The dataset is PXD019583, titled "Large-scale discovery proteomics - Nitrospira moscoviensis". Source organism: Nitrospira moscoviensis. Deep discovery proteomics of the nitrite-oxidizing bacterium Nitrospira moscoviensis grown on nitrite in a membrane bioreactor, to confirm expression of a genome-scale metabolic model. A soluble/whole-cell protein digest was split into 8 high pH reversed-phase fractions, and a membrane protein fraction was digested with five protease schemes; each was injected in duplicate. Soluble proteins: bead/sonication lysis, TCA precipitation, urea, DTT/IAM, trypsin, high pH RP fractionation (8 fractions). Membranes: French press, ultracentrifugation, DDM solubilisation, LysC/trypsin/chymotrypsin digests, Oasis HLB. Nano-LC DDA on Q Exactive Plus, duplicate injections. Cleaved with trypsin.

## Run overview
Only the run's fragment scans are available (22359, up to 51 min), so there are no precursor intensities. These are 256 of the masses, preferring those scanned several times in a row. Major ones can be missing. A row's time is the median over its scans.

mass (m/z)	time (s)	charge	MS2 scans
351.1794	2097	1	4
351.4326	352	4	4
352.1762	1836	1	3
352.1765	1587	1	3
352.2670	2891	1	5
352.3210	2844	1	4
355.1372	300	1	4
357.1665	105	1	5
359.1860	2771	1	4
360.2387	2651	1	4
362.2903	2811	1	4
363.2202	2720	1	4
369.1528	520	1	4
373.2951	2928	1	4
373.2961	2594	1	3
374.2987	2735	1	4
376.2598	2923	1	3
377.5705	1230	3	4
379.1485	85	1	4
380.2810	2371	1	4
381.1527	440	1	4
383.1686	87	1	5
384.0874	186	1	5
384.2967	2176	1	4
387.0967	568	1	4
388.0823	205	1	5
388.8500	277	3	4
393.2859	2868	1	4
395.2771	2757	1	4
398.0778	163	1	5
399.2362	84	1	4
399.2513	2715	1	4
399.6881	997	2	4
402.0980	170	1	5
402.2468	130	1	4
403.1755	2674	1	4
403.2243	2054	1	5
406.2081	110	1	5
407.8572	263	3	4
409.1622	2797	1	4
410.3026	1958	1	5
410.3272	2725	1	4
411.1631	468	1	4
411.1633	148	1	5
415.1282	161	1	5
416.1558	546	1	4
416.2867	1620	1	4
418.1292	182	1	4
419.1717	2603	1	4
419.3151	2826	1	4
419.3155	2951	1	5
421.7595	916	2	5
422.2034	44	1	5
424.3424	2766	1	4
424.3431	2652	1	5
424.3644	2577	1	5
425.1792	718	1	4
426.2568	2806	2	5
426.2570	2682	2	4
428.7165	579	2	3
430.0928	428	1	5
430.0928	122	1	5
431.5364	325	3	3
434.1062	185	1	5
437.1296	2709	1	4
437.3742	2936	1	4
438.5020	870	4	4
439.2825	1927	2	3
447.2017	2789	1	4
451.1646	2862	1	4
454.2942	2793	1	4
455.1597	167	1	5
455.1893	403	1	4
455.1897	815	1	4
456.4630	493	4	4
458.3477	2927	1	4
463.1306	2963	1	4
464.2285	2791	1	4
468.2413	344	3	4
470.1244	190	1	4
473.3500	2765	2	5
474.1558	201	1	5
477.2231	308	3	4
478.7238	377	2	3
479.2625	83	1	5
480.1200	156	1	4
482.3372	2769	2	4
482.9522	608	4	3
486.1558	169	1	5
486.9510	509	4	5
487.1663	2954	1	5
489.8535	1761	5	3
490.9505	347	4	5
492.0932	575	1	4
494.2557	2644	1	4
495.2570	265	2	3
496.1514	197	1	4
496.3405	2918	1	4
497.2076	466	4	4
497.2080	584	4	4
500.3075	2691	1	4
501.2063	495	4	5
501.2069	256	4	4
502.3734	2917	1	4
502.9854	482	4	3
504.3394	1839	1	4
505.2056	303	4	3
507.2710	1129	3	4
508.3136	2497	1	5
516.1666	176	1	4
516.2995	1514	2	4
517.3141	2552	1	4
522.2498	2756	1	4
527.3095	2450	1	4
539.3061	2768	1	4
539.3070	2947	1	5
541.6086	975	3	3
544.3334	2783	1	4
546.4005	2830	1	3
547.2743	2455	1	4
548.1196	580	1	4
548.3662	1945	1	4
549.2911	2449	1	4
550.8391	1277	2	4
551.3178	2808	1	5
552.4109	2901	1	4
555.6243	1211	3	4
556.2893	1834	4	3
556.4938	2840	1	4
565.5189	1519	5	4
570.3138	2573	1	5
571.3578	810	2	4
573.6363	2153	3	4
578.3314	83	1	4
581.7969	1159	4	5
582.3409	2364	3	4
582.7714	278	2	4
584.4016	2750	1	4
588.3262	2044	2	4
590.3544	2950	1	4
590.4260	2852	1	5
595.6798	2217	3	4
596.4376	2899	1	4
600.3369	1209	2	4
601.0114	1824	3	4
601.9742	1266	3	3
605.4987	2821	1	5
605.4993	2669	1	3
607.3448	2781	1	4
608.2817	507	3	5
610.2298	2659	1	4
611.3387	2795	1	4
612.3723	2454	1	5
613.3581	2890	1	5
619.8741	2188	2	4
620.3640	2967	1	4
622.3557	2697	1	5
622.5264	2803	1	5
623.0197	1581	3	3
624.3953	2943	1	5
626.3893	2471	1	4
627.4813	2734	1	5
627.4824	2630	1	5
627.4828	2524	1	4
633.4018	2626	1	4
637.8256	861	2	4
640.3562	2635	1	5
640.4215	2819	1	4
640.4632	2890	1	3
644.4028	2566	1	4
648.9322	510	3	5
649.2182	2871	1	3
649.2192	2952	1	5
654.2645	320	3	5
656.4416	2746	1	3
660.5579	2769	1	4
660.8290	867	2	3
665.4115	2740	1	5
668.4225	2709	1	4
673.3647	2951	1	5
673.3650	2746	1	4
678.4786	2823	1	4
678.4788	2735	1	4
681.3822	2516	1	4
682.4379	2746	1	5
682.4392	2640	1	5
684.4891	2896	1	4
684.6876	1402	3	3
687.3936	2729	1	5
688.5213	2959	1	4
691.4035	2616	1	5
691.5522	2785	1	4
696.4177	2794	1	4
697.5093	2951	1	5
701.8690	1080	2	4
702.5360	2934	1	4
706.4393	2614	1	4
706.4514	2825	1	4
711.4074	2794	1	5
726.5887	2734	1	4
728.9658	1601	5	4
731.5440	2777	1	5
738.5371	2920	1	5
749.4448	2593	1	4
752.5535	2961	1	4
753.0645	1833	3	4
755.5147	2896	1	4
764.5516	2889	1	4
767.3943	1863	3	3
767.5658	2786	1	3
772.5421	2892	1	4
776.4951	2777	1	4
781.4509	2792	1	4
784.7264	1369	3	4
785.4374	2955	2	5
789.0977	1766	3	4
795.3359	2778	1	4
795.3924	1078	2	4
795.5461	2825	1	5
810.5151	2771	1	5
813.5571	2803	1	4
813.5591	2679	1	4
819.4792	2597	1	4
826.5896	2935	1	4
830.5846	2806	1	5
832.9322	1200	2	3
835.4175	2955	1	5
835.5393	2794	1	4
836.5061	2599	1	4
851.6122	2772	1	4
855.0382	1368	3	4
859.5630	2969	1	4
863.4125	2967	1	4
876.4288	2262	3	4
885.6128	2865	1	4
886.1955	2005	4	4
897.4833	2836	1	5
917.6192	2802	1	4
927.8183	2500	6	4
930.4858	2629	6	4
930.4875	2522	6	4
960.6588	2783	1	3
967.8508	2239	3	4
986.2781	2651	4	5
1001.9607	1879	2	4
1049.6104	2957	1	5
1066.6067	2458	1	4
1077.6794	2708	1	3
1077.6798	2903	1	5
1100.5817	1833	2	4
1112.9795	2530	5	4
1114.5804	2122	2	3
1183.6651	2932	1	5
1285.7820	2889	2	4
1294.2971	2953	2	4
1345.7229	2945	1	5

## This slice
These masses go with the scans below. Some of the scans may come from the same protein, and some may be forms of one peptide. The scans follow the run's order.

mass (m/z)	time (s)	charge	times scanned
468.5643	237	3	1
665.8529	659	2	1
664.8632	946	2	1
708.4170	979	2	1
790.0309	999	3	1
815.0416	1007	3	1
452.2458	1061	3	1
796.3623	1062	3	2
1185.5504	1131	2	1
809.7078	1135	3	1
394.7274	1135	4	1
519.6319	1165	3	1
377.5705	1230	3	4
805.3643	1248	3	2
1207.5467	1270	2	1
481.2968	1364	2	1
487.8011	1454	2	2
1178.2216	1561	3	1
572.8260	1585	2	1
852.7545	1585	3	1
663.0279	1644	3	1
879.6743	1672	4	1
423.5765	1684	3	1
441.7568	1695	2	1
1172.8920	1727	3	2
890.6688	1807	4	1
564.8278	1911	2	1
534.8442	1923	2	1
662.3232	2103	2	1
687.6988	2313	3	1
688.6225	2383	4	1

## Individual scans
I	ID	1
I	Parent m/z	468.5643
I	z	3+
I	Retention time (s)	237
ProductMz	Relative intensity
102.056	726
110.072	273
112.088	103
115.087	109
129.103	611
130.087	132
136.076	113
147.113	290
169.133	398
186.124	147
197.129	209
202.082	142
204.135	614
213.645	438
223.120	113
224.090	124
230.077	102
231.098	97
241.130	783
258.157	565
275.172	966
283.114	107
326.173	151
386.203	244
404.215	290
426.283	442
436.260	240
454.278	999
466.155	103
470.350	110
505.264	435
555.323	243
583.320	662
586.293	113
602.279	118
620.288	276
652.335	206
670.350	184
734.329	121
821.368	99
Interpretation: TRPVESNDTEAGK
ID confidence: 99%
Explained peaks: 102.06 Imm-E; 112.09 Imm-R-NH3; 129.10 y1-H2O; 130.09 y1-NH3; 147.11 y1; 169.13 PV-CO internal; 186.12 y2-H2O; 197.13 PV internal; 202.08 SN internal; 204.14 y2; 230.08 ND internal; 231.10 TE internal; 241.13 b2-NH3; 258.16 b2; 275.17 y3; 326.17 PVE internal; 386.20 y4-H2O; 404.22 y4; 426.28 a4; 454.28 b4; 505.26 y5; 555.32 a5; 583.32 b5; 602.28 y6-H2O; 620.29 y6; 652.34 b6-H2O; 670.35 b6; 734.33 y7; 821.37 y8

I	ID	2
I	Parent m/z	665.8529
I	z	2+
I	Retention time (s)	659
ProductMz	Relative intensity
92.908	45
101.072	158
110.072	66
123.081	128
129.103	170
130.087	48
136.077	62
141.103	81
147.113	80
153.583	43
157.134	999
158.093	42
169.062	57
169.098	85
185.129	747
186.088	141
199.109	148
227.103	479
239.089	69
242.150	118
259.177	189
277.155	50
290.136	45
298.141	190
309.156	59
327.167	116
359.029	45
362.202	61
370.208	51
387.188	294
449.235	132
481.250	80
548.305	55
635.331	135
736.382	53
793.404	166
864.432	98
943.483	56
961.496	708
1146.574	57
Interpretation: AIGQPAGTSVSSGAK
ID confidence: 99%
Explained peaks: 101.07 Imm-Q; 129.10 y1-H2O; 130.09 y1-NH3; 141.10 PA-CO internal; 147.11 y1; 157.13 a2; 158.09 GQ-CO internal; 169.10 PA internal; 185.13 b2; 186.09 GQ internal; 242.15 b3; 327.17 PAGT internal; 362.20 y4; 370.21 b4; 449.24 y5; 481.25 y11^2; 548.31 y6; 635.33 y7; 736.38 y8; 793.40 y9; 864.43 y10; 943.48 y11-H2O; 961.50 y11; 1146.57 y13

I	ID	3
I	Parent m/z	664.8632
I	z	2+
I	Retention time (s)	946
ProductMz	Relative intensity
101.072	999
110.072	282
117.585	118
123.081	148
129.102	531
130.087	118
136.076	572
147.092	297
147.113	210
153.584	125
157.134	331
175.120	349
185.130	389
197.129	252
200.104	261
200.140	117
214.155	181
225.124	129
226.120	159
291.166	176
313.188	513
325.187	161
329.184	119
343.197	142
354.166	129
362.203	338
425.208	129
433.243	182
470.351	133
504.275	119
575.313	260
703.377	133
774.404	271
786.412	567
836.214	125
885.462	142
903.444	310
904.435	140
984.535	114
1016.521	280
Interpretation: LAQLEAQAAAAGSK
ID confidence: 99%
Explained peaks: 101.07 Imm-Q; 129.10 y1-H2O; 130.09 y1-NH3; 147.11 y1; 157.13 a2; 185.13 b2; 200.10 AAG internal; 291.17 y3; 313.19 b3; 362.20 y4; 433.24 y5; 504.28 y6; 575.31 y7; 703.38 y8; 774.40 y9; 903.44 y10; 1016.52 y11

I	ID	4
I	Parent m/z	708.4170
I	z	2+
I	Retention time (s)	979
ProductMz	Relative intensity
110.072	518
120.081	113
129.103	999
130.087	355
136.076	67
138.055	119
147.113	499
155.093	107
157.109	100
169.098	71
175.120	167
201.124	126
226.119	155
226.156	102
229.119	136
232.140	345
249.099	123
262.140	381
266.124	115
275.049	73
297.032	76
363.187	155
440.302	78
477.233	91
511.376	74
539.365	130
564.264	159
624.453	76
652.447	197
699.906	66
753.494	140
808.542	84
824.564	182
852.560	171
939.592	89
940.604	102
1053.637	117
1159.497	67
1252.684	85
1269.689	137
Interpretation: RAIVVLTVSNTDK
ID confidence: 99%
Explained peaks: 129.10 y1-H2O; 130.09 y1-NH3; 147.11 y1; 262.14 y2; 363.19 y3; 440.30 b4; 477.23 y4; 539.37 b5; 564.26 y5; 624.45 a6; 652.45 b6; 699.91 prec-NH3^2; 753.49 b7; 852.56 b8; 939.59 b9; 940.60 b9 13C; 1053.64 b10; 1252.68 b12-NH3

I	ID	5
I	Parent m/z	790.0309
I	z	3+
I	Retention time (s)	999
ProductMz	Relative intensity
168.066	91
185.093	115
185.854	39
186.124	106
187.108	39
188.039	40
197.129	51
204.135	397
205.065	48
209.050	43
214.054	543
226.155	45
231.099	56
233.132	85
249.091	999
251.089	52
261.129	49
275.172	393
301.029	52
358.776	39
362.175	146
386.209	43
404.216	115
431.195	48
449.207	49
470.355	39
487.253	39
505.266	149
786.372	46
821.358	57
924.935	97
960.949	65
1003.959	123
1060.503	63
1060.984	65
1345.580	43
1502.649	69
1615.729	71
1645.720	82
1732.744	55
Interpretation: TM[+15.9949]ISAGGYAD[-18.0106]TRPVESNDTEAGK
ID confidence: 25%
Not ruled out: TM[+15.9949]ISAGGYADTRPVE[-18.0106]SNDTEAGK 5%; other 70%
Too few site-determining ions to place the modification firmly.
Explained peaks (best match): 185.09 b2-CH4SO; 186.12 y2-H2O; 187.11 y2-NH3; 197.13 PV internal; 204.14 y2; 231.10 TE internal; 233.13 M[+15.9949]I-CO internal; 249.09 b2; 261.13 M[+15.9949]I internal; 275.17 y3; 362.18 b3; 386.21 y4-H2O; 404.22 y4; 431.20 b4-H2O; 449.21 b4; 487.25 y5-H2O; 505.27 y5; 786.37 y15^2; 821.36 y8; 924.94 y18^2; 1003.96 y20^2; 1060.50 y21^2

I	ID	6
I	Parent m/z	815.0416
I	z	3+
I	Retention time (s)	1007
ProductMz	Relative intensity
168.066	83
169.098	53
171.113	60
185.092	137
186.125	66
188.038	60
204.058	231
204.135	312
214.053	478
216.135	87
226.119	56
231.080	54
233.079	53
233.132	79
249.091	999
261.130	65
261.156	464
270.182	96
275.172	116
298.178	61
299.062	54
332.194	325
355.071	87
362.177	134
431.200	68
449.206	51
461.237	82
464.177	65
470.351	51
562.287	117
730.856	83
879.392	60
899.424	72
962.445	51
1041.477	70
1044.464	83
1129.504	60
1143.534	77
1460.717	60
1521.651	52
Interpretation: TM[+15.9949]ISAGGYADTRPVESNDTEAGK[+57.0215]
ID confidence: 35%
Not ruled out: other 65%
Explained peaks: 185.09 b2-CH4SO; 186.13 y1-H2O; 204.14 y1; 231.08 b2-H2O; 233.13 M[+15.9949]I-CO internal; 249.09 b2; 261.13 M[+15.9949]I internal; 261.16 y2; 298.18 b3-CH4SO; 332.19 y3; 362.18 b3; 431.20 b4-H2O; 449.21 b4; 461.24 y4; 562.29 y5; 730.86 y13^2; 962.45 y18^2; 1041.48 y20^2; 1460.72 y13

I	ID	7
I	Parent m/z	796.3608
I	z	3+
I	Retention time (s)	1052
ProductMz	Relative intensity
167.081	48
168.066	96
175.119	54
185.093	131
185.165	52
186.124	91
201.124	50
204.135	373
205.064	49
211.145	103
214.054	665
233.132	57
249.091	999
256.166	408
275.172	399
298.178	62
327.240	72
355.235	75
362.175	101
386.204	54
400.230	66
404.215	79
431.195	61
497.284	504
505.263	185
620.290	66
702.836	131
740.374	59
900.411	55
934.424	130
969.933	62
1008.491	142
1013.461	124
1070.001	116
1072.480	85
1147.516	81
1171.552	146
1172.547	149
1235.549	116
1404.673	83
Compared with scan 1, the neutral mass is about 983.39 Da heavier. The peaks in common include that scan's y2, y3, y4, y5 and y6.
Interpretation: TM[+15.9949]ISAGGYADTRPVESN[+0.9840]DTEAGK
ID confidence: 90%
Explained peaks: 185.09 b2-CH4SO; 186.12 y2-H2O; 201.12 IS internal; 204.14 y2; 249.09 b2; 275.17 y3; 298.18 b3-CH4SO; 362.18 b3; 386.20 y4-H2O; 404.22 y4; 431.20 b4-H2O; 505.26 y5; 620.29 y6; 702.84 y13^2; 934.42 y18^2; 969.93 y19^2; 1013.46 y20^2; 1070.00 y21^2; 1147.52 y11; 1404.67 y13

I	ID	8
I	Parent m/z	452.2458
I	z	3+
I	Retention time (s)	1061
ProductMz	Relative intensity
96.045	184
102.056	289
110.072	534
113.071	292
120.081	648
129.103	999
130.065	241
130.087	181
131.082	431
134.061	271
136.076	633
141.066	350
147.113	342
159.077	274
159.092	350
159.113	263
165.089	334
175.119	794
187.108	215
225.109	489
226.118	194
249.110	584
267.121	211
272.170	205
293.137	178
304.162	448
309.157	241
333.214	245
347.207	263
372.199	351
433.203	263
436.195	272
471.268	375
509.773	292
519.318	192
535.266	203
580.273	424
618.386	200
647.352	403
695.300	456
Interpretation: TQHLGLGLVNM[+15.9949]R
ID confidence: 90%
Explained peaks: 110.07 Imm-H; 175.12 y1; 372.20 y3-CH4SO; 436.20 y3; 471.27 y4-CH4SO; 535.27 y4

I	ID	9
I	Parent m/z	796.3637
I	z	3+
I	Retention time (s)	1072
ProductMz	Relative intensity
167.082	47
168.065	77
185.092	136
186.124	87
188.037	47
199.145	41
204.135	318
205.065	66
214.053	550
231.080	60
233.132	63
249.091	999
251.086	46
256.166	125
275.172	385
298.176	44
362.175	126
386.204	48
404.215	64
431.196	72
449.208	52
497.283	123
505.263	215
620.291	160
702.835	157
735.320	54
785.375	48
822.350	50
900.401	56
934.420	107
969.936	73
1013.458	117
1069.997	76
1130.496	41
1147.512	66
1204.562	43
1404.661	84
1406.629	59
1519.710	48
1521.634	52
The same precursor as scan 7 and at about the same time. Shared peaks include scan 7's y6, y11, y13, y13^2, y18^2, y19^2, y20^2 and y21^2.
Interpretation: TM[+15.9949]ISAGGYADTRPVESN[+0.9840]DTEAGK
ID confidence: 99%
Explained peaks: 185.09 b2-CH4SO; 186.12 y2-H2O; 204.14 y2; 231.08 b2-H2O; 249.09 b2; 275.17 y3; 298.18 b3-CH4SO; 362.18 b3; 386.20 y4-H2O; 404.22 y4; 431.20 b4-H2O; 449.21 b4; 505.26 y5; 620.29 y6; 702.84 y13^2; 735.32 y7; 822.35 y8; 934.42 y18^2; 969.94 y19^2; 1013.46 y20^2; 1070.00 y21^2; 1130.50 y11-NH3; 1147.51 y11; 1404.66 y13

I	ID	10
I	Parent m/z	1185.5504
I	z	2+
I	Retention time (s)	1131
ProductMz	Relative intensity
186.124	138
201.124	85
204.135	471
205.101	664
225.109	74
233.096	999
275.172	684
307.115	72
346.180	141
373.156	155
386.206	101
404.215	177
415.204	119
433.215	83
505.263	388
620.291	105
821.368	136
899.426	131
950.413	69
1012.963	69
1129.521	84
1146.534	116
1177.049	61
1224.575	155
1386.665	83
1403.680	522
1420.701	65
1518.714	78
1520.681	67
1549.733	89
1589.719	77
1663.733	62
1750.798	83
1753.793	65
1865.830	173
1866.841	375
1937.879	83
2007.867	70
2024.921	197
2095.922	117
Against scan 1, the neutral mass is about 966.42 Da heavier. Shared peaks include that scan's y2, y3, y4, y5, y6 and y8. Shifted by that mass: scan 1's b2 to 1224.58 (b12 here), b4 to 1420.70 (b14 here), b5 to 1549.73 (b15 here).
Interpretation: TMISAGGYADTRPVESNDTEAGK
ID confidence: 99%
Explained peaks: 186.12 y2-H2O; 201.12 IS internal; 204.14 y2; 205.10 a2; 233.10 b2; 275.17 y3; 346.18 b3; 386.21 y4-H2O; 404.22 y4; 415.20 b4-H2O; 433.22 b4; 505.26 y5; 620.29 y6; 821.37 y8; 950.41 y9; 1012.96 y20^2; 1129.52 y11-NH3; 1146.53 y11; 1177.05 prec-NH3^2; 1224.58 b12; 1386.67 y13-NH3; 1403.68 y13; 1420.70 b14; 1518.71 y14; 1549.73 b15; 1589.72 y15; 1750.80 b17; 1865.83 b18; 1866.84 y18; 1937.88 y19; 2007.87 y20-NH3; 2024.92 y20; 2095.92 b20

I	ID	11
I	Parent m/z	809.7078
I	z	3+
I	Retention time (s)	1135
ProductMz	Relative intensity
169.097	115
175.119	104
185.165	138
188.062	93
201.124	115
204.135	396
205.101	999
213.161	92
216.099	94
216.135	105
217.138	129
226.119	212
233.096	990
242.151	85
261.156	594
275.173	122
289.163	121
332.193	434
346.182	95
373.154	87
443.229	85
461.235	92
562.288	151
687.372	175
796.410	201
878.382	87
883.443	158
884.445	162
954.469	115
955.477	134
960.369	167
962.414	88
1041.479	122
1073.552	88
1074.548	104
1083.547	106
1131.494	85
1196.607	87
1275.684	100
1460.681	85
Interpretation: TMISAGGYADTRPVESNDTEAGK[+57.0215]
ID confidence: 25%
Not ruled out: TMISAGGYADTRPVESNDTE[+57.0215]AGK 10%; other 65%
Too few site-determining ions to place the modification firmly.
Explained peaks (best match): 201.12 IS internal; 204.14 y1; 205.10 a2; 216.10 SAG internal; 233.10 b2; 261.16 y2; 332.19 y3; 346.18 b3; 443.23 y4-H2O; 461.24 y4; 562.29 y5; 878.38 y8; 1041.48 y20^2; 1460.68 y13

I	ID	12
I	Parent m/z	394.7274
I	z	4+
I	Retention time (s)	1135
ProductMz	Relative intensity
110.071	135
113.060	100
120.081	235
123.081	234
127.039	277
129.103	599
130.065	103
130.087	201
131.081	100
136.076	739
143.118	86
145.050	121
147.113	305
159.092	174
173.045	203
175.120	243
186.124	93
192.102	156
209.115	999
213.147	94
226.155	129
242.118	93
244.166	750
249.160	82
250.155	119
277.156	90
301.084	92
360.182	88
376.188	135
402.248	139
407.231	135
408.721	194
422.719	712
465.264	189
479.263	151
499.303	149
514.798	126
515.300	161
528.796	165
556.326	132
Interpretation: SSN[+0.9840]RRIEIVLYPK
ID confidence: 90%
Explained peaks: 129.10 y1-H2O; 130.09 y1-NH3; 136.08 Imm-Y; 147.11 y1; 226.16 y2-H2O; 244.17 y2; 407.23 y3; 422.72 b7^2; 479.26 b8^2; 528.80 b9^2

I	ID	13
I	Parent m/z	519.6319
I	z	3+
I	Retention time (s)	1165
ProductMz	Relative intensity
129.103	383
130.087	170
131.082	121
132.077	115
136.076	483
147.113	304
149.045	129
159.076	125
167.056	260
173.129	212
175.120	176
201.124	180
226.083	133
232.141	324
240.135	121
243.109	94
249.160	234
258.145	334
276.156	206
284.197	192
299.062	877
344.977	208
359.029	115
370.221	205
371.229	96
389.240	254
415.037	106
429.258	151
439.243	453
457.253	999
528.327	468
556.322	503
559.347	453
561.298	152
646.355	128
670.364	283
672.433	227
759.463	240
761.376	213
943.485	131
Interpretation: RAAASVNQSLGLLEK
ID confidence: 99%
Explained peaks: 129.10 y1-H2O; 130.09 y1-NH3; 131.08 AS-CO internal; 147.11 y1; 159.08 AS internal; 173.13 SL-CO internal; 201.12 SL internal; 243.11 NQ internal; 258.15 y2-H2O; 276.16 y2; 284.20 LGL internal; 370.22 b4; 371.23 y3-H2O; 389.24 y3; 429.26 a5; 439.24 b5-H2O; 457.25 b5; 528.33 a6; 556.32 b6; 559.35 y5; 670.36 b7; 672.43 y6; 759.46 y7

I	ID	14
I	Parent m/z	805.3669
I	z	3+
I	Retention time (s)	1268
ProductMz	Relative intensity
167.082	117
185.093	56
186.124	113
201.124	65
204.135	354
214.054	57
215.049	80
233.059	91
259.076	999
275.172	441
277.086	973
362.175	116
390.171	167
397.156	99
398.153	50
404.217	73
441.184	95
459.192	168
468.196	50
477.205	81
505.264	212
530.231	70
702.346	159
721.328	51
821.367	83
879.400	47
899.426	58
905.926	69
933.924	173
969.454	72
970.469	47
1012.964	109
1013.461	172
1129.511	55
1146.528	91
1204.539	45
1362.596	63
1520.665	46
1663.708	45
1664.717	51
Against scan 9, this peptide measures about 27.01 Da heavier. Recurring here: that scan's y2, y3, y4 and y5.
Interpretation: [+27.9949]-TM[+15.9949]ISAGGYADTRPVESNDTEAGK
ID confidence: 90%
Explained peaks: 186.12 y2-H2O; 201.12 IS internal; 204.14 y2; 259.08 b2-H2O; 275.17 y3; 277.09 b2; 362.18 a3; 390.17 b3; 404.22 y4; 459.19 b4-H2O; 477.21 b4; 505.26 y5; 530.23 b5-H2O; 702.35 y13^2; 821.37 y8; 933.92 y18^2; 969.45 y19^2; 1012.96 y20^2; 1013.46 y20^2 13C; 1129.51 y11-NH3; 1146.53 y11

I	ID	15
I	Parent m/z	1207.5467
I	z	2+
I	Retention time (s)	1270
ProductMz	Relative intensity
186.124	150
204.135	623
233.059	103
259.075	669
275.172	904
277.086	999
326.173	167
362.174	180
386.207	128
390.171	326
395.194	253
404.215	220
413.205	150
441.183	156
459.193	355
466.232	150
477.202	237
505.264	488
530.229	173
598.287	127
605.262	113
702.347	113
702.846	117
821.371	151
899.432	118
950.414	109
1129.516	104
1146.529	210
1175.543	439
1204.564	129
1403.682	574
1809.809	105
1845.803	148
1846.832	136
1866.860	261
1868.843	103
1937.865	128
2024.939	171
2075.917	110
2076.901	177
The same neutral mass as scan 14, in a different charge state and at about the same time. Shared peaks include that scan's b4, y2, y3, y4, y5, y8, y11 and y13^2.
Interpretation: [+27.9949]-TM[+15.9949]ISAGGYADTRPVESNDTEAGK
ID confidence: 90%
Explained peaks: 186.12 y2-H2O; 204.14 y2; 259.08 b2-H2O; 275.17 y3; 277.09 b2; 326.17 b3-CH4SO; 362.17 a3; 386.21 y4-H2O; 390.17 b3; 404.22 y4; 413.21 b4-CH4SO; 459.19 b4-H2O; 477.20 b4; 505.26 y5; 530.23 b5-H2O; 598.29 b7-CH4SO; 605.26 b6; 702.35 y13^2; 702.85 y13^2 13C; 821.37 y8; 950.41 y9; 1129.52 y11-NH3; 1146.53 y11; 1175.54 prec-CH4SO^2; 1204.56 b12-CH4SO; 1403.68 y13; 1809.81 y17; 1866.86 y18; 2024.94 y20; 2075.92 b20-CH4SO

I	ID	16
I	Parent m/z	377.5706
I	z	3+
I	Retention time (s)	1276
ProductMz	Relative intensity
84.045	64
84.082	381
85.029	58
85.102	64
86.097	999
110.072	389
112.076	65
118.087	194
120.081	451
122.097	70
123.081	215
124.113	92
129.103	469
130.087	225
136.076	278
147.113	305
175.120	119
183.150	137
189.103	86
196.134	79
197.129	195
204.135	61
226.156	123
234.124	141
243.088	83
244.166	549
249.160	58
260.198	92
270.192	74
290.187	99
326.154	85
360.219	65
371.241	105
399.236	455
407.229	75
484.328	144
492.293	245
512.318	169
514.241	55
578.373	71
Relative to scan 12, this peptide measures about 445.19 Da lighter. Recurring here: that scan's y1, y2 and y3.
Interpretation: RIEIVLYPK
ID confidence: 99%
Explained peaks: 84.05 Imm-E-H2O; 84.08 Imm-K-NH3; 86.10 Imm-L/I; 129.10 y1-H2O; 130.09 y1-NH3; 136.08 Imm-Y; 147.11 y1; 226.16 y2-H2O; 244.17 y2; 270.19 b2; 371.24 a3; 399.24 b3; 407.23 y3; 484.33 a4; 512.32 b4

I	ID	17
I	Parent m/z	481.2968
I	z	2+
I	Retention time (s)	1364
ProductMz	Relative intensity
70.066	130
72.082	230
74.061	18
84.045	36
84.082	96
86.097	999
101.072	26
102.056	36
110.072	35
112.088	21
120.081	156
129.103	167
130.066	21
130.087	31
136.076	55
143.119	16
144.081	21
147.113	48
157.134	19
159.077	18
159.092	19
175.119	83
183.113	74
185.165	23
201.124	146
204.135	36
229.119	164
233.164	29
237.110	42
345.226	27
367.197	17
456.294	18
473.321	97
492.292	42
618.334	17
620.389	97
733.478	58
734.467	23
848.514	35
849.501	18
Interpretation: LDLFGLRK
ID confidence: 99%
Explained peaks: 84.08 Imm-K-NH3; 86.10 Imm-L/I; 112.09 Imm-R-NH3; 120.08 Imm-F; 129.10 y1-H2O; 130.09 y1-NH3; 147.11 y1; 201.12 a2; 229.12 b2; 456.29 y4-NH3; 473.32 y4; 620.39 y5; 733.48 y6

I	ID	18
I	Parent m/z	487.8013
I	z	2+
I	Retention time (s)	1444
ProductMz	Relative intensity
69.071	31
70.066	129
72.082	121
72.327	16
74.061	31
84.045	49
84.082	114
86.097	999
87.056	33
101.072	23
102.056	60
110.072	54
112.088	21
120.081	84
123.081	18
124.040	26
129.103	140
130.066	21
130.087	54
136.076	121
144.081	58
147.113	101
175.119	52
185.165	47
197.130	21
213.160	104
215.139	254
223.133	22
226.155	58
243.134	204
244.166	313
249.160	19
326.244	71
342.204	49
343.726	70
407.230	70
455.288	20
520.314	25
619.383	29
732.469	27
Compared with scan 16, the neutral mass is about 156.10 Da lighter. Recurring here: that scan's y1, y2 and y3. Shifted by that mass: scan 16's b3 to 243.13 (b2 here).
Interpretation: IEIVLYPK
ID confidence: 99%
Explained peaks: 70.07 Imm-P; 72.08 Imm-V; 84.05 Imm-E-H2O; 84.08 Imm-K-NH3; 86.10 Imm-L/I; 102.06 Imm-E; 129.10 y1-H2O; 130.09 y1-NH3; 136.08 Imm-Y; 147.11 y1; 185.17 IV-CO internal; 213.16 IV internal; 215.14 a2; 226.16 y2-H2O; 243.13 b2; 244.17 y2; 326.24 IVL internal; 342.20 EIV internal; 407.23 y3; 455.29 b4; 520.31 y4; 619.38 y5; 732.47 y6

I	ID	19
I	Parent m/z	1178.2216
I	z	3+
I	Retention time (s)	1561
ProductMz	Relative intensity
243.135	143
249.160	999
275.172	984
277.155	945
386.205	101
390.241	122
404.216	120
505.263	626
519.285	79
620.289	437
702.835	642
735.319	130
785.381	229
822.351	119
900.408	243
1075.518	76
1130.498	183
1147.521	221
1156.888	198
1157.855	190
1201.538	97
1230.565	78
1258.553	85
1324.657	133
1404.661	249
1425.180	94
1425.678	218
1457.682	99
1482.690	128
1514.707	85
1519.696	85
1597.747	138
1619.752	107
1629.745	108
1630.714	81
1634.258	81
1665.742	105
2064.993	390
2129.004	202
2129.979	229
Against scan 9, this peptide measures about 1145.57 Da heavier. The peaks in common include scan 9's y4, y5, y6, y7, y8, y11, y13 and y13^2.
Interpretation: YLIEEGGIDRTM[+15.9949]ISAGGYADTRPVESN[+0.9840]DTEAGK
ID confidence: 90%
Explained peaks: 243.14 IE internal; 249.16 a2; 275.17 y3; 277.16 b2; 386.21 y4-H2O; 390.24 b3; 404.22 y4; 505.26 y5; 519.29 b4; 620.29 y6; 702.84 y13^2; 735.32 y7; 822.35 y8; 1130.50 y11-NH3; 1147.52 y11; 1156.89 prec-CH4SO^3; 1404.66 y13; 1514.71 b28^2; 1519.70 y14; 1619.75 y31-H2O^2; 1629.75 b30^2; 2064.99 b20-CH4SO; 2129.00 b20

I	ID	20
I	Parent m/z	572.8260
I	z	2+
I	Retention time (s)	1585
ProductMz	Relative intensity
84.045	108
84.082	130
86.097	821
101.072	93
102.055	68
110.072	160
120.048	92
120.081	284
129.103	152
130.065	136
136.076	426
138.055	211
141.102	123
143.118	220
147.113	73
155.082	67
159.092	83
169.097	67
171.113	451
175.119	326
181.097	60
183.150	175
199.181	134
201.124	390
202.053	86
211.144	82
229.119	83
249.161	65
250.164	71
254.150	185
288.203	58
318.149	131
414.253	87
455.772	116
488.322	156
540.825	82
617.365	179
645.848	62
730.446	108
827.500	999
Interpretation: VAM[+15.9949]PLESLLR
ID confidence: 99%
Explained peaks: 84.05 Imm-E-H2O; 86.10 Imm-L/I; 102.06 Imm-E; 143.12 a2; 171.11 b2; 175.12 y1; 183.15 PL-CO internal; 201.12 SL internal; 211.14 PL internal; 254.15 b3-CH4SO; 288.20 y2; 318.15 b3; 414.25 y7^2; 488.32 y4; 540.83 prec-CH4SO^2; 617.37 y5; 730.45 y6; 827.50 y7

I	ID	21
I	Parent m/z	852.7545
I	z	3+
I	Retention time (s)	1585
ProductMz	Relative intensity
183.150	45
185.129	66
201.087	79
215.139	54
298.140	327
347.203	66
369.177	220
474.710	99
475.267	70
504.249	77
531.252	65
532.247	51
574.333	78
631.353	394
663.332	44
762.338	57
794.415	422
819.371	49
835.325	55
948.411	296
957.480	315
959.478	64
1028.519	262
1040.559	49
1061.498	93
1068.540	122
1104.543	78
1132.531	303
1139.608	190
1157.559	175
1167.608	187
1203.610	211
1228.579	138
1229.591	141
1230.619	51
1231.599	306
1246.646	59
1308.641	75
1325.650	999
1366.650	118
Interpretation: IERDTM[+15.9949]GELAVPAEAYYGVQTAR
ID confidence: 99%
Explained peaks: 185.13 LA internal; 201.09 AE internal; 215.14 a2; 298.14 PAE internal; 347.20 y3; 369.18 PAEA internal; 474.71 b8^2; 475.27 y4; 531.25 b9^2; 574.33 y5; 631.35 y6; 663.33 y12^2; 762.34 b6; 794.42 y7; 819.37 b7; 948.41 b8; 957.48 y8; 1028.52 y9; 1061.50 b9; 1068.54 b10-CH4SO; 1104.54 a10; 1132.53 b10; 1157.56 y10; 1167.61 b11-CH4SO; 1203.61 a11; 1231.60 b11; 1325.65 y12

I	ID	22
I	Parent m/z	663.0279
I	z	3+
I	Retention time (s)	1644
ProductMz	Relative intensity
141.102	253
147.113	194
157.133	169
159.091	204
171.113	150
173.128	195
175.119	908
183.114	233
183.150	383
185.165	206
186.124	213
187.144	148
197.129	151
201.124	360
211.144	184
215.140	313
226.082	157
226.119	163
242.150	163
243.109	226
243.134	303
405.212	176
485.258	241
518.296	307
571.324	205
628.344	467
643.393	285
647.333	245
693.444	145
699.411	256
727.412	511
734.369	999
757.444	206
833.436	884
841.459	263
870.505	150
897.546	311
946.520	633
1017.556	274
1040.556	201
Interpretation: TRELAGVNQALVSEITER isolated at M+1
ID confidence: 99%
Explained peaks: 175.12 y1; 187.14 IT-CO internal; 197.13 IT-H2O internal; 215.14 IT internal; 242.15 LAG internal; 243.11 NQ internal; 243.13 EL internal; 405.21 y3; 485.26 b9^2; 518.30 y4; 571.32 b5; 628.34 b6; 647.33 y5; 727.41 b7; 734.37 y6; 833.44 y7; 841.46 b8; 946.52 y8; 1017.56 y9; 1040.56 b10

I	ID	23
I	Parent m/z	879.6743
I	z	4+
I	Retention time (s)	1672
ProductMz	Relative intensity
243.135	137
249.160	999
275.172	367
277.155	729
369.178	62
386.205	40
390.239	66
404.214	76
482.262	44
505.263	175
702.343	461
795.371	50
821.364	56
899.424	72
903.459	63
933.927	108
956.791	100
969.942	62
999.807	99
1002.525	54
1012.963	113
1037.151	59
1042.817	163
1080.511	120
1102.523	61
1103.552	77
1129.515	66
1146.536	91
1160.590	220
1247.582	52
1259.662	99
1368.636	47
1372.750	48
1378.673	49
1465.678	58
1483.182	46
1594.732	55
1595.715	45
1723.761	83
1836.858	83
Compared with scan 10, the neutral mass is about 1145.58 Da heavier. Recurring here: scan 10's y3, y4, y5, y8, y11 and y20^2. Shifted by that mass: that scan's b2 to 1378.67 (b12 here).
Interpretation: YLIEEGGIDRTMISAGGYADTRPVESNDTEAGK
ID confidence: 90%
Explained peaks: 243.14 IE internal; 249.16 a2; 275.17 y3; 277.16 b2; 386.21 y4-H2O; 390.24 b3; 404.21 y4; 505.26 y5; 702.34 y13^2; 795.37 y15^2; 821.36 y8; 933.93 y18^2; 956.79 y28^3; 999.81 y29^3; 1012.96 y20^2; 1042.82 y30^3; 1080.51 y31^3; 1146.54 y11; 1378.67 b12
Probably mixed in: EGTVLVGTVEEGAAGTLR, charge 2, m/z 879.97; its peaks: 903.46 y9; 1002.53 y10; 1160.59 y12; 1259.66 y13; 1372.75 y14

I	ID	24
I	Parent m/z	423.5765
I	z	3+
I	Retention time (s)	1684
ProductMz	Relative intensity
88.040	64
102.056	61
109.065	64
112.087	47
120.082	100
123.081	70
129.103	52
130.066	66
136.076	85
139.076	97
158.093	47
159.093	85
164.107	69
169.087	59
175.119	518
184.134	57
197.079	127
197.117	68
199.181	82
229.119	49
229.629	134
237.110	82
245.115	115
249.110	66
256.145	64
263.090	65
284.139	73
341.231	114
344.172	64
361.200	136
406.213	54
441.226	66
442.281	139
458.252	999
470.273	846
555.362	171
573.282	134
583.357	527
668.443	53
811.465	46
Interpretation: RLAELLDPWR
ID confidence: 99%
Explained peaks: 88.04 Imm-D; 102.06 Imm-E; 112.09 Imm-R-NH3; 158.09 y1-NH3; 159.09 Imm-W; 175.12 y1; 229.12 LD internal; 229.63 y3^2; 256.15 PW-CO internal; 284.14 PW internal; 341.23 b3; 344.17 y2-NH3; 361.20 y2; 441.23 y3-NH3; 442.28 a4; 458.25 y3; 470.27 b4; 555.36 a5; 573.28 y4; 583.36 b5; 811.47 b7

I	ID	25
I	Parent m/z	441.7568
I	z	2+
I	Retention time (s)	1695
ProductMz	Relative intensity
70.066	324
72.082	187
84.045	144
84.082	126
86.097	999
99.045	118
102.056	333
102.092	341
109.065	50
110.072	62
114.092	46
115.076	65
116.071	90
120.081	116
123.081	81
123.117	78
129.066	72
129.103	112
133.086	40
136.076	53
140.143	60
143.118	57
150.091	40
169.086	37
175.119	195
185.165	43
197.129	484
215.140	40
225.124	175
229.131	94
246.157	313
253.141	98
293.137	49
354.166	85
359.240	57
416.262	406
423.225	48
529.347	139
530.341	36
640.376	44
Interpretation: [-17.0265]-QIELGIAR
ID confidence: 99%
Explained peaks: 84.05 a1; 86.10 Imm-L/I; 102.06 Imm-E; 175.12 y1; 197.13 a2; 225.12 b2; 229.13 y2-NH3; 246.16 y2; 354.17 b3; 359.24 y3; 416.26 y4; 529.35 y5; 640.38 y6-H2O

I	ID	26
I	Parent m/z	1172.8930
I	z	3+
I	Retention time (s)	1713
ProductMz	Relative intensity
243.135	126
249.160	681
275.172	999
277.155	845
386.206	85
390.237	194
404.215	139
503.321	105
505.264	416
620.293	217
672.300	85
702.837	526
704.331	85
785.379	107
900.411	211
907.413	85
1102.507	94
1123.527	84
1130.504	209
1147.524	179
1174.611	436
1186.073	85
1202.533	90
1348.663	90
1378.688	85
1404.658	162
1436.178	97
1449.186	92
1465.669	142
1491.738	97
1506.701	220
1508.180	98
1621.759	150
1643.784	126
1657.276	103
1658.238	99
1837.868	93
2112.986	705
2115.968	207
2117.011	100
Interpretation: YLIEEGGIDRTMISAGGYADTRPVESN[+0.9840]DTEAGK
ID confidence: 40%
Not ruled out: other 60%
Explained peaks: 243.14 IE internal; 249.16 a2; 275.17 y3; 277.16 b2; 386.21 y4-H2O; 390.24 b3; 404.22 y4; 505.26 y5; 620.29 y6; 702.84 y13^2; 1130.50 y11-NH3; 1147.52 y11; 1378.69 b12; 1404.66 y13; 1449.19 b27^2; 1491.74 b13; 1506.70 b28^2; 1621.76 b30^2; 1657.28 b31^2; 2112.99 b20

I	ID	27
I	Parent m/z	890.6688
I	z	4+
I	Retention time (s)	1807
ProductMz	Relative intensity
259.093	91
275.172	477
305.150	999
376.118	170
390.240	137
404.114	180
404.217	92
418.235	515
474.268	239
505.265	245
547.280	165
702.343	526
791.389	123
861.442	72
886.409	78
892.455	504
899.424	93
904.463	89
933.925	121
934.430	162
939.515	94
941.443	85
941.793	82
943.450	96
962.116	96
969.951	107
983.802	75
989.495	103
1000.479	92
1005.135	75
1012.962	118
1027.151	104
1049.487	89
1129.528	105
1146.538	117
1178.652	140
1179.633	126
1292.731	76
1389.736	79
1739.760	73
Interpretation: [+27.9949]-YLIEEGGIDRTM[+15.9949]ISAGGYADTRPVESNDTEAGK
ID confidence: 40%
Not ruled out: other 60%
Explained peaks: 259.09 EE internal; 275.17 y3; 305.15 b2; 390.24 a3; 404.22 y4; 418.24 b3; 505.27 y5; 547.28 b4; 702.34 y13^2; 886.41 y25^3; 933.93 y18^2; 934.43 y18^2 13C; 962.12 y28^3; 1000.48 b9-H2O; 1005.14 y29^3; 1012.96 y20^2; 1049.49 y10; 1129.53 b21^2; 1146.54 y11

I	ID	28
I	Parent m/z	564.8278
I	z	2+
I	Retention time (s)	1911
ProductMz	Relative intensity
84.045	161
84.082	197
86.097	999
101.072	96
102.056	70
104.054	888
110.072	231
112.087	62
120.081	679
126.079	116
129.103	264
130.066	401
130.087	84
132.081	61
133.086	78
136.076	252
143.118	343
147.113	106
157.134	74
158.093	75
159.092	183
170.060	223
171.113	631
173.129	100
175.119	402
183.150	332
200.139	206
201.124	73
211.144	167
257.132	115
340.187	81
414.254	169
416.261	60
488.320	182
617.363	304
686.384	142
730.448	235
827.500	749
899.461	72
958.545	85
Against scan 20, the neutral mass is about 16.00 Da lighter. Recurring here: that scan's b2, y1, y4, y5, y6, y7 and y7^2.
Interpretation: VAMPLESLLR
ID confidence: 99%
Explained peaks: 84.05 Imm-E-H2O; 86.10 Imm-L/I; 102.06 Imm-E; 104.05 Imm-M; 112.09 Imm-R-NH3; 143.12 a2; 158.09 y1-NH3; 171.11 b2; 173.13 SL-CO internal; 175.12 y1; 183.15 PL-CO internal; 201.12 SL internal; 211.14 PL internal; 340.19 PLE internal; 414.25 y7^2; 488.32 y4; 617.36 y5; 730.45 y6; 827.50 y7; 958.55 y8

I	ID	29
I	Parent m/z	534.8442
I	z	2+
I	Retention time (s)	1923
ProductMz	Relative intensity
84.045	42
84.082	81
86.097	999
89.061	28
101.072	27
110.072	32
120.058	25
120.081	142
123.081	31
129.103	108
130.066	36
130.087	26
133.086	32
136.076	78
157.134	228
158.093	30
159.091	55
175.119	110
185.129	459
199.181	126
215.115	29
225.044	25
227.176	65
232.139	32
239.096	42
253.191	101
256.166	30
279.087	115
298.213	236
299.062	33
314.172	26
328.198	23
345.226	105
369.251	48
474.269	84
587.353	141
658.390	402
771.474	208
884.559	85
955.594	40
Interpretation: LALLAIELGR
ID confidence: 99%
Explained peaks: 84.05 Imm-E-H2O; 86.10 Imm-L/I; 157.13 a2; 158.09 y1-NH3; 175.12 y1; 185.13 b2; 199.18 LL-CO internal; 215.12 y2-NH3; 227.18 LL internal; 232.14 y2; 298.21 b3; 314.17 AIE internal; 328.20 y3-NH3; 345.23 y3; 369.25 ALLA internal; 474.27 y4; 587.35 y5; 658.39 y6; 771.47 y7; 884.56 y8; 955.59 y9

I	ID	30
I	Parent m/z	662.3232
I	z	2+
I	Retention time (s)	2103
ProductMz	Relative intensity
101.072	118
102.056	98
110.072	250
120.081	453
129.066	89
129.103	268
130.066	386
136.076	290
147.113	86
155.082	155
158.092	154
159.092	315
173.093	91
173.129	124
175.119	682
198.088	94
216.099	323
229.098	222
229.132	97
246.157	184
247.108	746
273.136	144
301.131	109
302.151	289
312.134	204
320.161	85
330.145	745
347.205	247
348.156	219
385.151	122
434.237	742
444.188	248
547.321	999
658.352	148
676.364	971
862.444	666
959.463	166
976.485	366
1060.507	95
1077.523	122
Interpretation: [+27.9949]-FATNWELSTAR
ID confidence: 90%
Explained peaks: 102.06 Imm-E; 120.08 Imm-F; 155.08 AT-H2O internal; 158.09 y1-NH3; 159.09 Imm-W; 173.09 AT internal; 175.12 y1; 198.09 TN-H2O internal; 216.10 TN internal; 229.10 b2-H2O; 229.13 y2-NH3; 246.16 y2; 247.11 b2; 273.14 NW-CO internal; 301.13 NW internal; 320.16 a3; 330.15 b3-H2O; 347.21 y3; 348.16 b3; 434.24 y4; 444.19 b4-H2O; 547.32 y5; 658.35 y6-H2O; 676.36 y6; 862.44 y7; 959.46 y8-NH3; 976.49 y8; 1060.51 y9-NH3

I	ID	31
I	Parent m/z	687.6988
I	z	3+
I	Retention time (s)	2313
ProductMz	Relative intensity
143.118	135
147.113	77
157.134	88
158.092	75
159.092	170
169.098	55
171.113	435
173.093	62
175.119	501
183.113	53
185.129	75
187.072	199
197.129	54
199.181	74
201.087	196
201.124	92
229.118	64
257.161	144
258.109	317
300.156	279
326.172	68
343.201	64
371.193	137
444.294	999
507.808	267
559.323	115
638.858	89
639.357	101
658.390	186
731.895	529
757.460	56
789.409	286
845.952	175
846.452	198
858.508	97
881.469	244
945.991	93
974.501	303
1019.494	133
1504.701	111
Interpretation: LGEALDWFDRTVVDGIVR
ID confidence: 99%
Explained peaks: 143.12 a2; 157.13 AL-CO internal; 158.09 y1-NH3; 159.09 Imm-W; 171.11 b2; 173.09 EA-CO internal; 175.12 y1; 183.11 TV-H2O internal; 185.13 AL internal; 187.07 GE internal; 201.09 EA internal; 201.12 TV internal; 229.12 LD internal; 257.16 y2-NH3; 258.11 GEA internal; 300.16 b3; 343.20 a4; 371.19 b4; 444.29 y4; 507.81 y9^2; 559.32 y5; 638.86 y11^2; 639.36 y11^2 13C; 658.39 y6; 731.90 y12^2; 757.46 y7; 789.41 y13^2; 845.95 y14^2; 846.45 y14^2 13C; 858.51 y8; 881.47 y15^2; 945.99 y16^2; 974.50 y17^2

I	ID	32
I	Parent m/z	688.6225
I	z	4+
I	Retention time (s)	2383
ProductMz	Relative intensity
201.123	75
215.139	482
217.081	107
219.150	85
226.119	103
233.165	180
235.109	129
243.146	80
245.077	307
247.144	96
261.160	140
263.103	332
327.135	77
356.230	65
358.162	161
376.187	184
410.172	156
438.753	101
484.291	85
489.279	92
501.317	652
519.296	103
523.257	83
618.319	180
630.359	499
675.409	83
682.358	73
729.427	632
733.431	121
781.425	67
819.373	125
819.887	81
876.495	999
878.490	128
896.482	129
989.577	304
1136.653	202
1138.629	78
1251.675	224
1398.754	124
Interpretation: TLLNKYYVDELFDFLFVEPTKR isolated at M+1
ID confidence: 99%
Explained peaks: 215.14 b2; 217.08 DE-CO internal; 219.15 FV-CO internal; 233.17 LF-CO internal; 235.11 FD-CO internal; 243.15 NK internal; 245.08 DE internal; 247.14 FV internal; 261.16 LF internal; 263.10 FD internal; 327.14 YY internal; 356.23 LNK internal; 358.16 DEL internal; 376.19 LFD internal; 410.17 FDF internal; 438.75 y7^2; 484.29 y4-NH3; 489.28 b8-H2O^2; 501.32 y4; 519.30 LNKY internal; 523.26 LFDF internal; 630.36 y5; 729.43 y6; 733.43 b6; 876.50 y7; 878.49 b7-H2O; 896.48 b7; 989.58 y8; 1136.65 y9; 1251.68 y10; 1398.75 y11

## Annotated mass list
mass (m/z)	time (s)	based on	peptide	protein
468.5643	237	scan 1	TRPVESNDTEAGK	OmpA-like domain-containing protein (A0A0K2GD97)
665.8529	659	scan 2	AIGQPAGTSVSSGAK	Putative Lipoprotein, TraT related (A0A0K2GJR9)
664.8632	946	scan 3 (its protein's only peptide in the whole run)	LAQLEAQAAAAGSK	Regulator of SigK (A0A0K2GD38) (rests on one peptide)
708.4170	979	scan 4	RAIVVLTVSNTDK	ACT domain-containing protein (A0A0K2GCP3)
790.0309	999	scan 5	TM[+15.9949]ISAGGYAD[-18.0106]TRPVESNDTEAGK (only a guess)	OmpA-like domain-containing protein (A0A0K2GD97), if the peptide is right
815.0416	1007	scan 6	TM[+15.9949]ISAGGYADTRPVESNDTEAGK[+57.0215] (only a guess)	OmpA-like domain-containing protein (A0A0K2GD97), if the peptide is right
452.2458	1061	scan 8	TQHLGLGLVNM[+15.9949]R	Oxygen sensor histidine kinase NreB (A0A0K2GHM4)
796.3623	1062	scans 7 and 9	TM[+15.9949]ISAGGYADTRPVESN[+0.9840]DTEAGK	OmpA-like domain-containing protein (A0A0K2GD97)
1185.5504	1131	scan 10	TMISAGGYADTRPVESNDTEAGK	OmpA-like domain-containing protein (A0A0K2GD97)
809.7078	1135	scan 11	TMISAGGYADTRPVESNDTEAGK[+57.0215] (only a guess)	OmpA-like domain-containing protein (A0A0K2GD97), if the peptide is right
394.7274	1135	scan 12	SSN[+0.9840]RRIEIVLYPK	OmpA-like domain-containing protein (A0A0K2GD97)
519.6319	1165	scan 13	RAAASVNQSLGLLEK	fumC
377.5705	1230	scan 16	RIEIVLYPK	OmpA-like domain-containing protein (A0A0K2GD97)
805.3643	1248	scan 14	[+27.9949]-TM[+15.9949]ISAGGYADTRPVESNDTEAGK	OmpA-like domain-containing protein (A0A0K2GD97)
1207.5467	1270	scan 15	[+27.9949]-TM[+15.9949]ISAGGYADTRPVESNDTEAGK	OmpA-like domain-containing protein (A0A0K2GD97)
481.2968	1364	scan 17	LDLFGLRK	Oxygen sensor histidine kinase NreB (A0A0K2GHM4)
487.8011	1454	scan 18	IEIVLYPK	OmpA-like domain-containing protein (A0A0K2GD97)
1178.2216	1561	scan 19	YLIEEGGIDRTM[+15.9949]ISAGGYADTRPVESN[+0.9840]DTEAGK	OmpA-like domain-containing protein (A0A0K2GD97)
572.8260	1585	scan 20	VAM[+15.9949]PLESLLR	Uncharacterized protein (A0A0K2G9G4)
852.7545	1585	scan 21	IERDTM[+15.9949]GELAVPAEAYYGVQTAR	fumC
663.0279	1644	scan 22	TRELAGVNQALVSEITER isolated at M+1	Oxygen sensor histidine kinase NreB (A0A0K2GHM4)
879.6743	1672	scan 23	YLIEEGGIDRTMISAGGYADTRPVESNDTEAGK	OmpA-like domain-containing protein (A0A0K2GD97)
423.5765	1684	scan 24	RLAELLDPWR	fumC
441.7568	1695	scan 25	[-17.0265]-QIELGIAR	fumC
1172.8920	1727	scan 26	YLIEEGGIDRTMISAGGYADTRPVESN[+0.9840]DTEAGK (only a guess)	OmpA-like domain-containing protein (A0A0K2GD97), if the peptide is right
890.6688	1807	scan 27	[+27.9949]-YLIEEGGIDRTM[+15.9949]ISAGGYADTRPVESNDTEAGK (only a guess)	OmpA-like domain-containing protein (A0A0K2GD97), if the peptide is right
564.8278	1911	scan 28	VAMPLESLLR	Uncharacterized protein (A0A0K2G9G4)
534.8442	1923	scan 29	LALLAIELGR	Oxygen sensor histidine kinase NreB (A0A0K2GHM4)
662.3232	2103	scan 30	[+27.9949]-FATNWELSTAR	OmpA-like domain-containing protein (A0A0K2GD97)
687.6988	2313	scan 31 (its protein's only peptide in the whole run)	LGEALDWFDRTVVDGIVR	nuoL (rests on one peptide)
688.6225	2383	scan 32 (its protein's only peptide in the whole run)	TLLNKYYVDELFDFLFVEPTKR isolated at M+1	nuoL (rests on one peptide)

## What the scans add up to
- Scans 1, 7, 9, 10, 12, 14, 15, 16, 18, 19, 23 and 30: 7 peptides of OmpA-like domain-containing protein (NITMOv2_2507, A0A0K2GD97). These scans cover residues 441-451 and 458-503 of its 513 residues. Scans 5, 6, 11, 26 and 27 may belong here too.
- Scans 8, 17, 22 and 29: 4 peptides of Oxygen sensor histidine kinase NreB (NITMOv2_4037, A0A0K2GHM4). These scans cover residues 126-143, 232-239, 308-317 and 451-462 of its 504 residues.
- Scans 13, 21, 24 and 25: 4 peptides of Fumarate hydratase class II (fumC, A0A0K2GC26). These scans cover residues 21-43, 68-82, 221-228 and 463-472 of its 485 residues.
- Scans 31 and 32: 2 peptides of NADH-quinone oxidoreductase, membrane subunit L (nuoL, A0A0K2G6W3). These scans cover residues 547-586 of its 657 residues.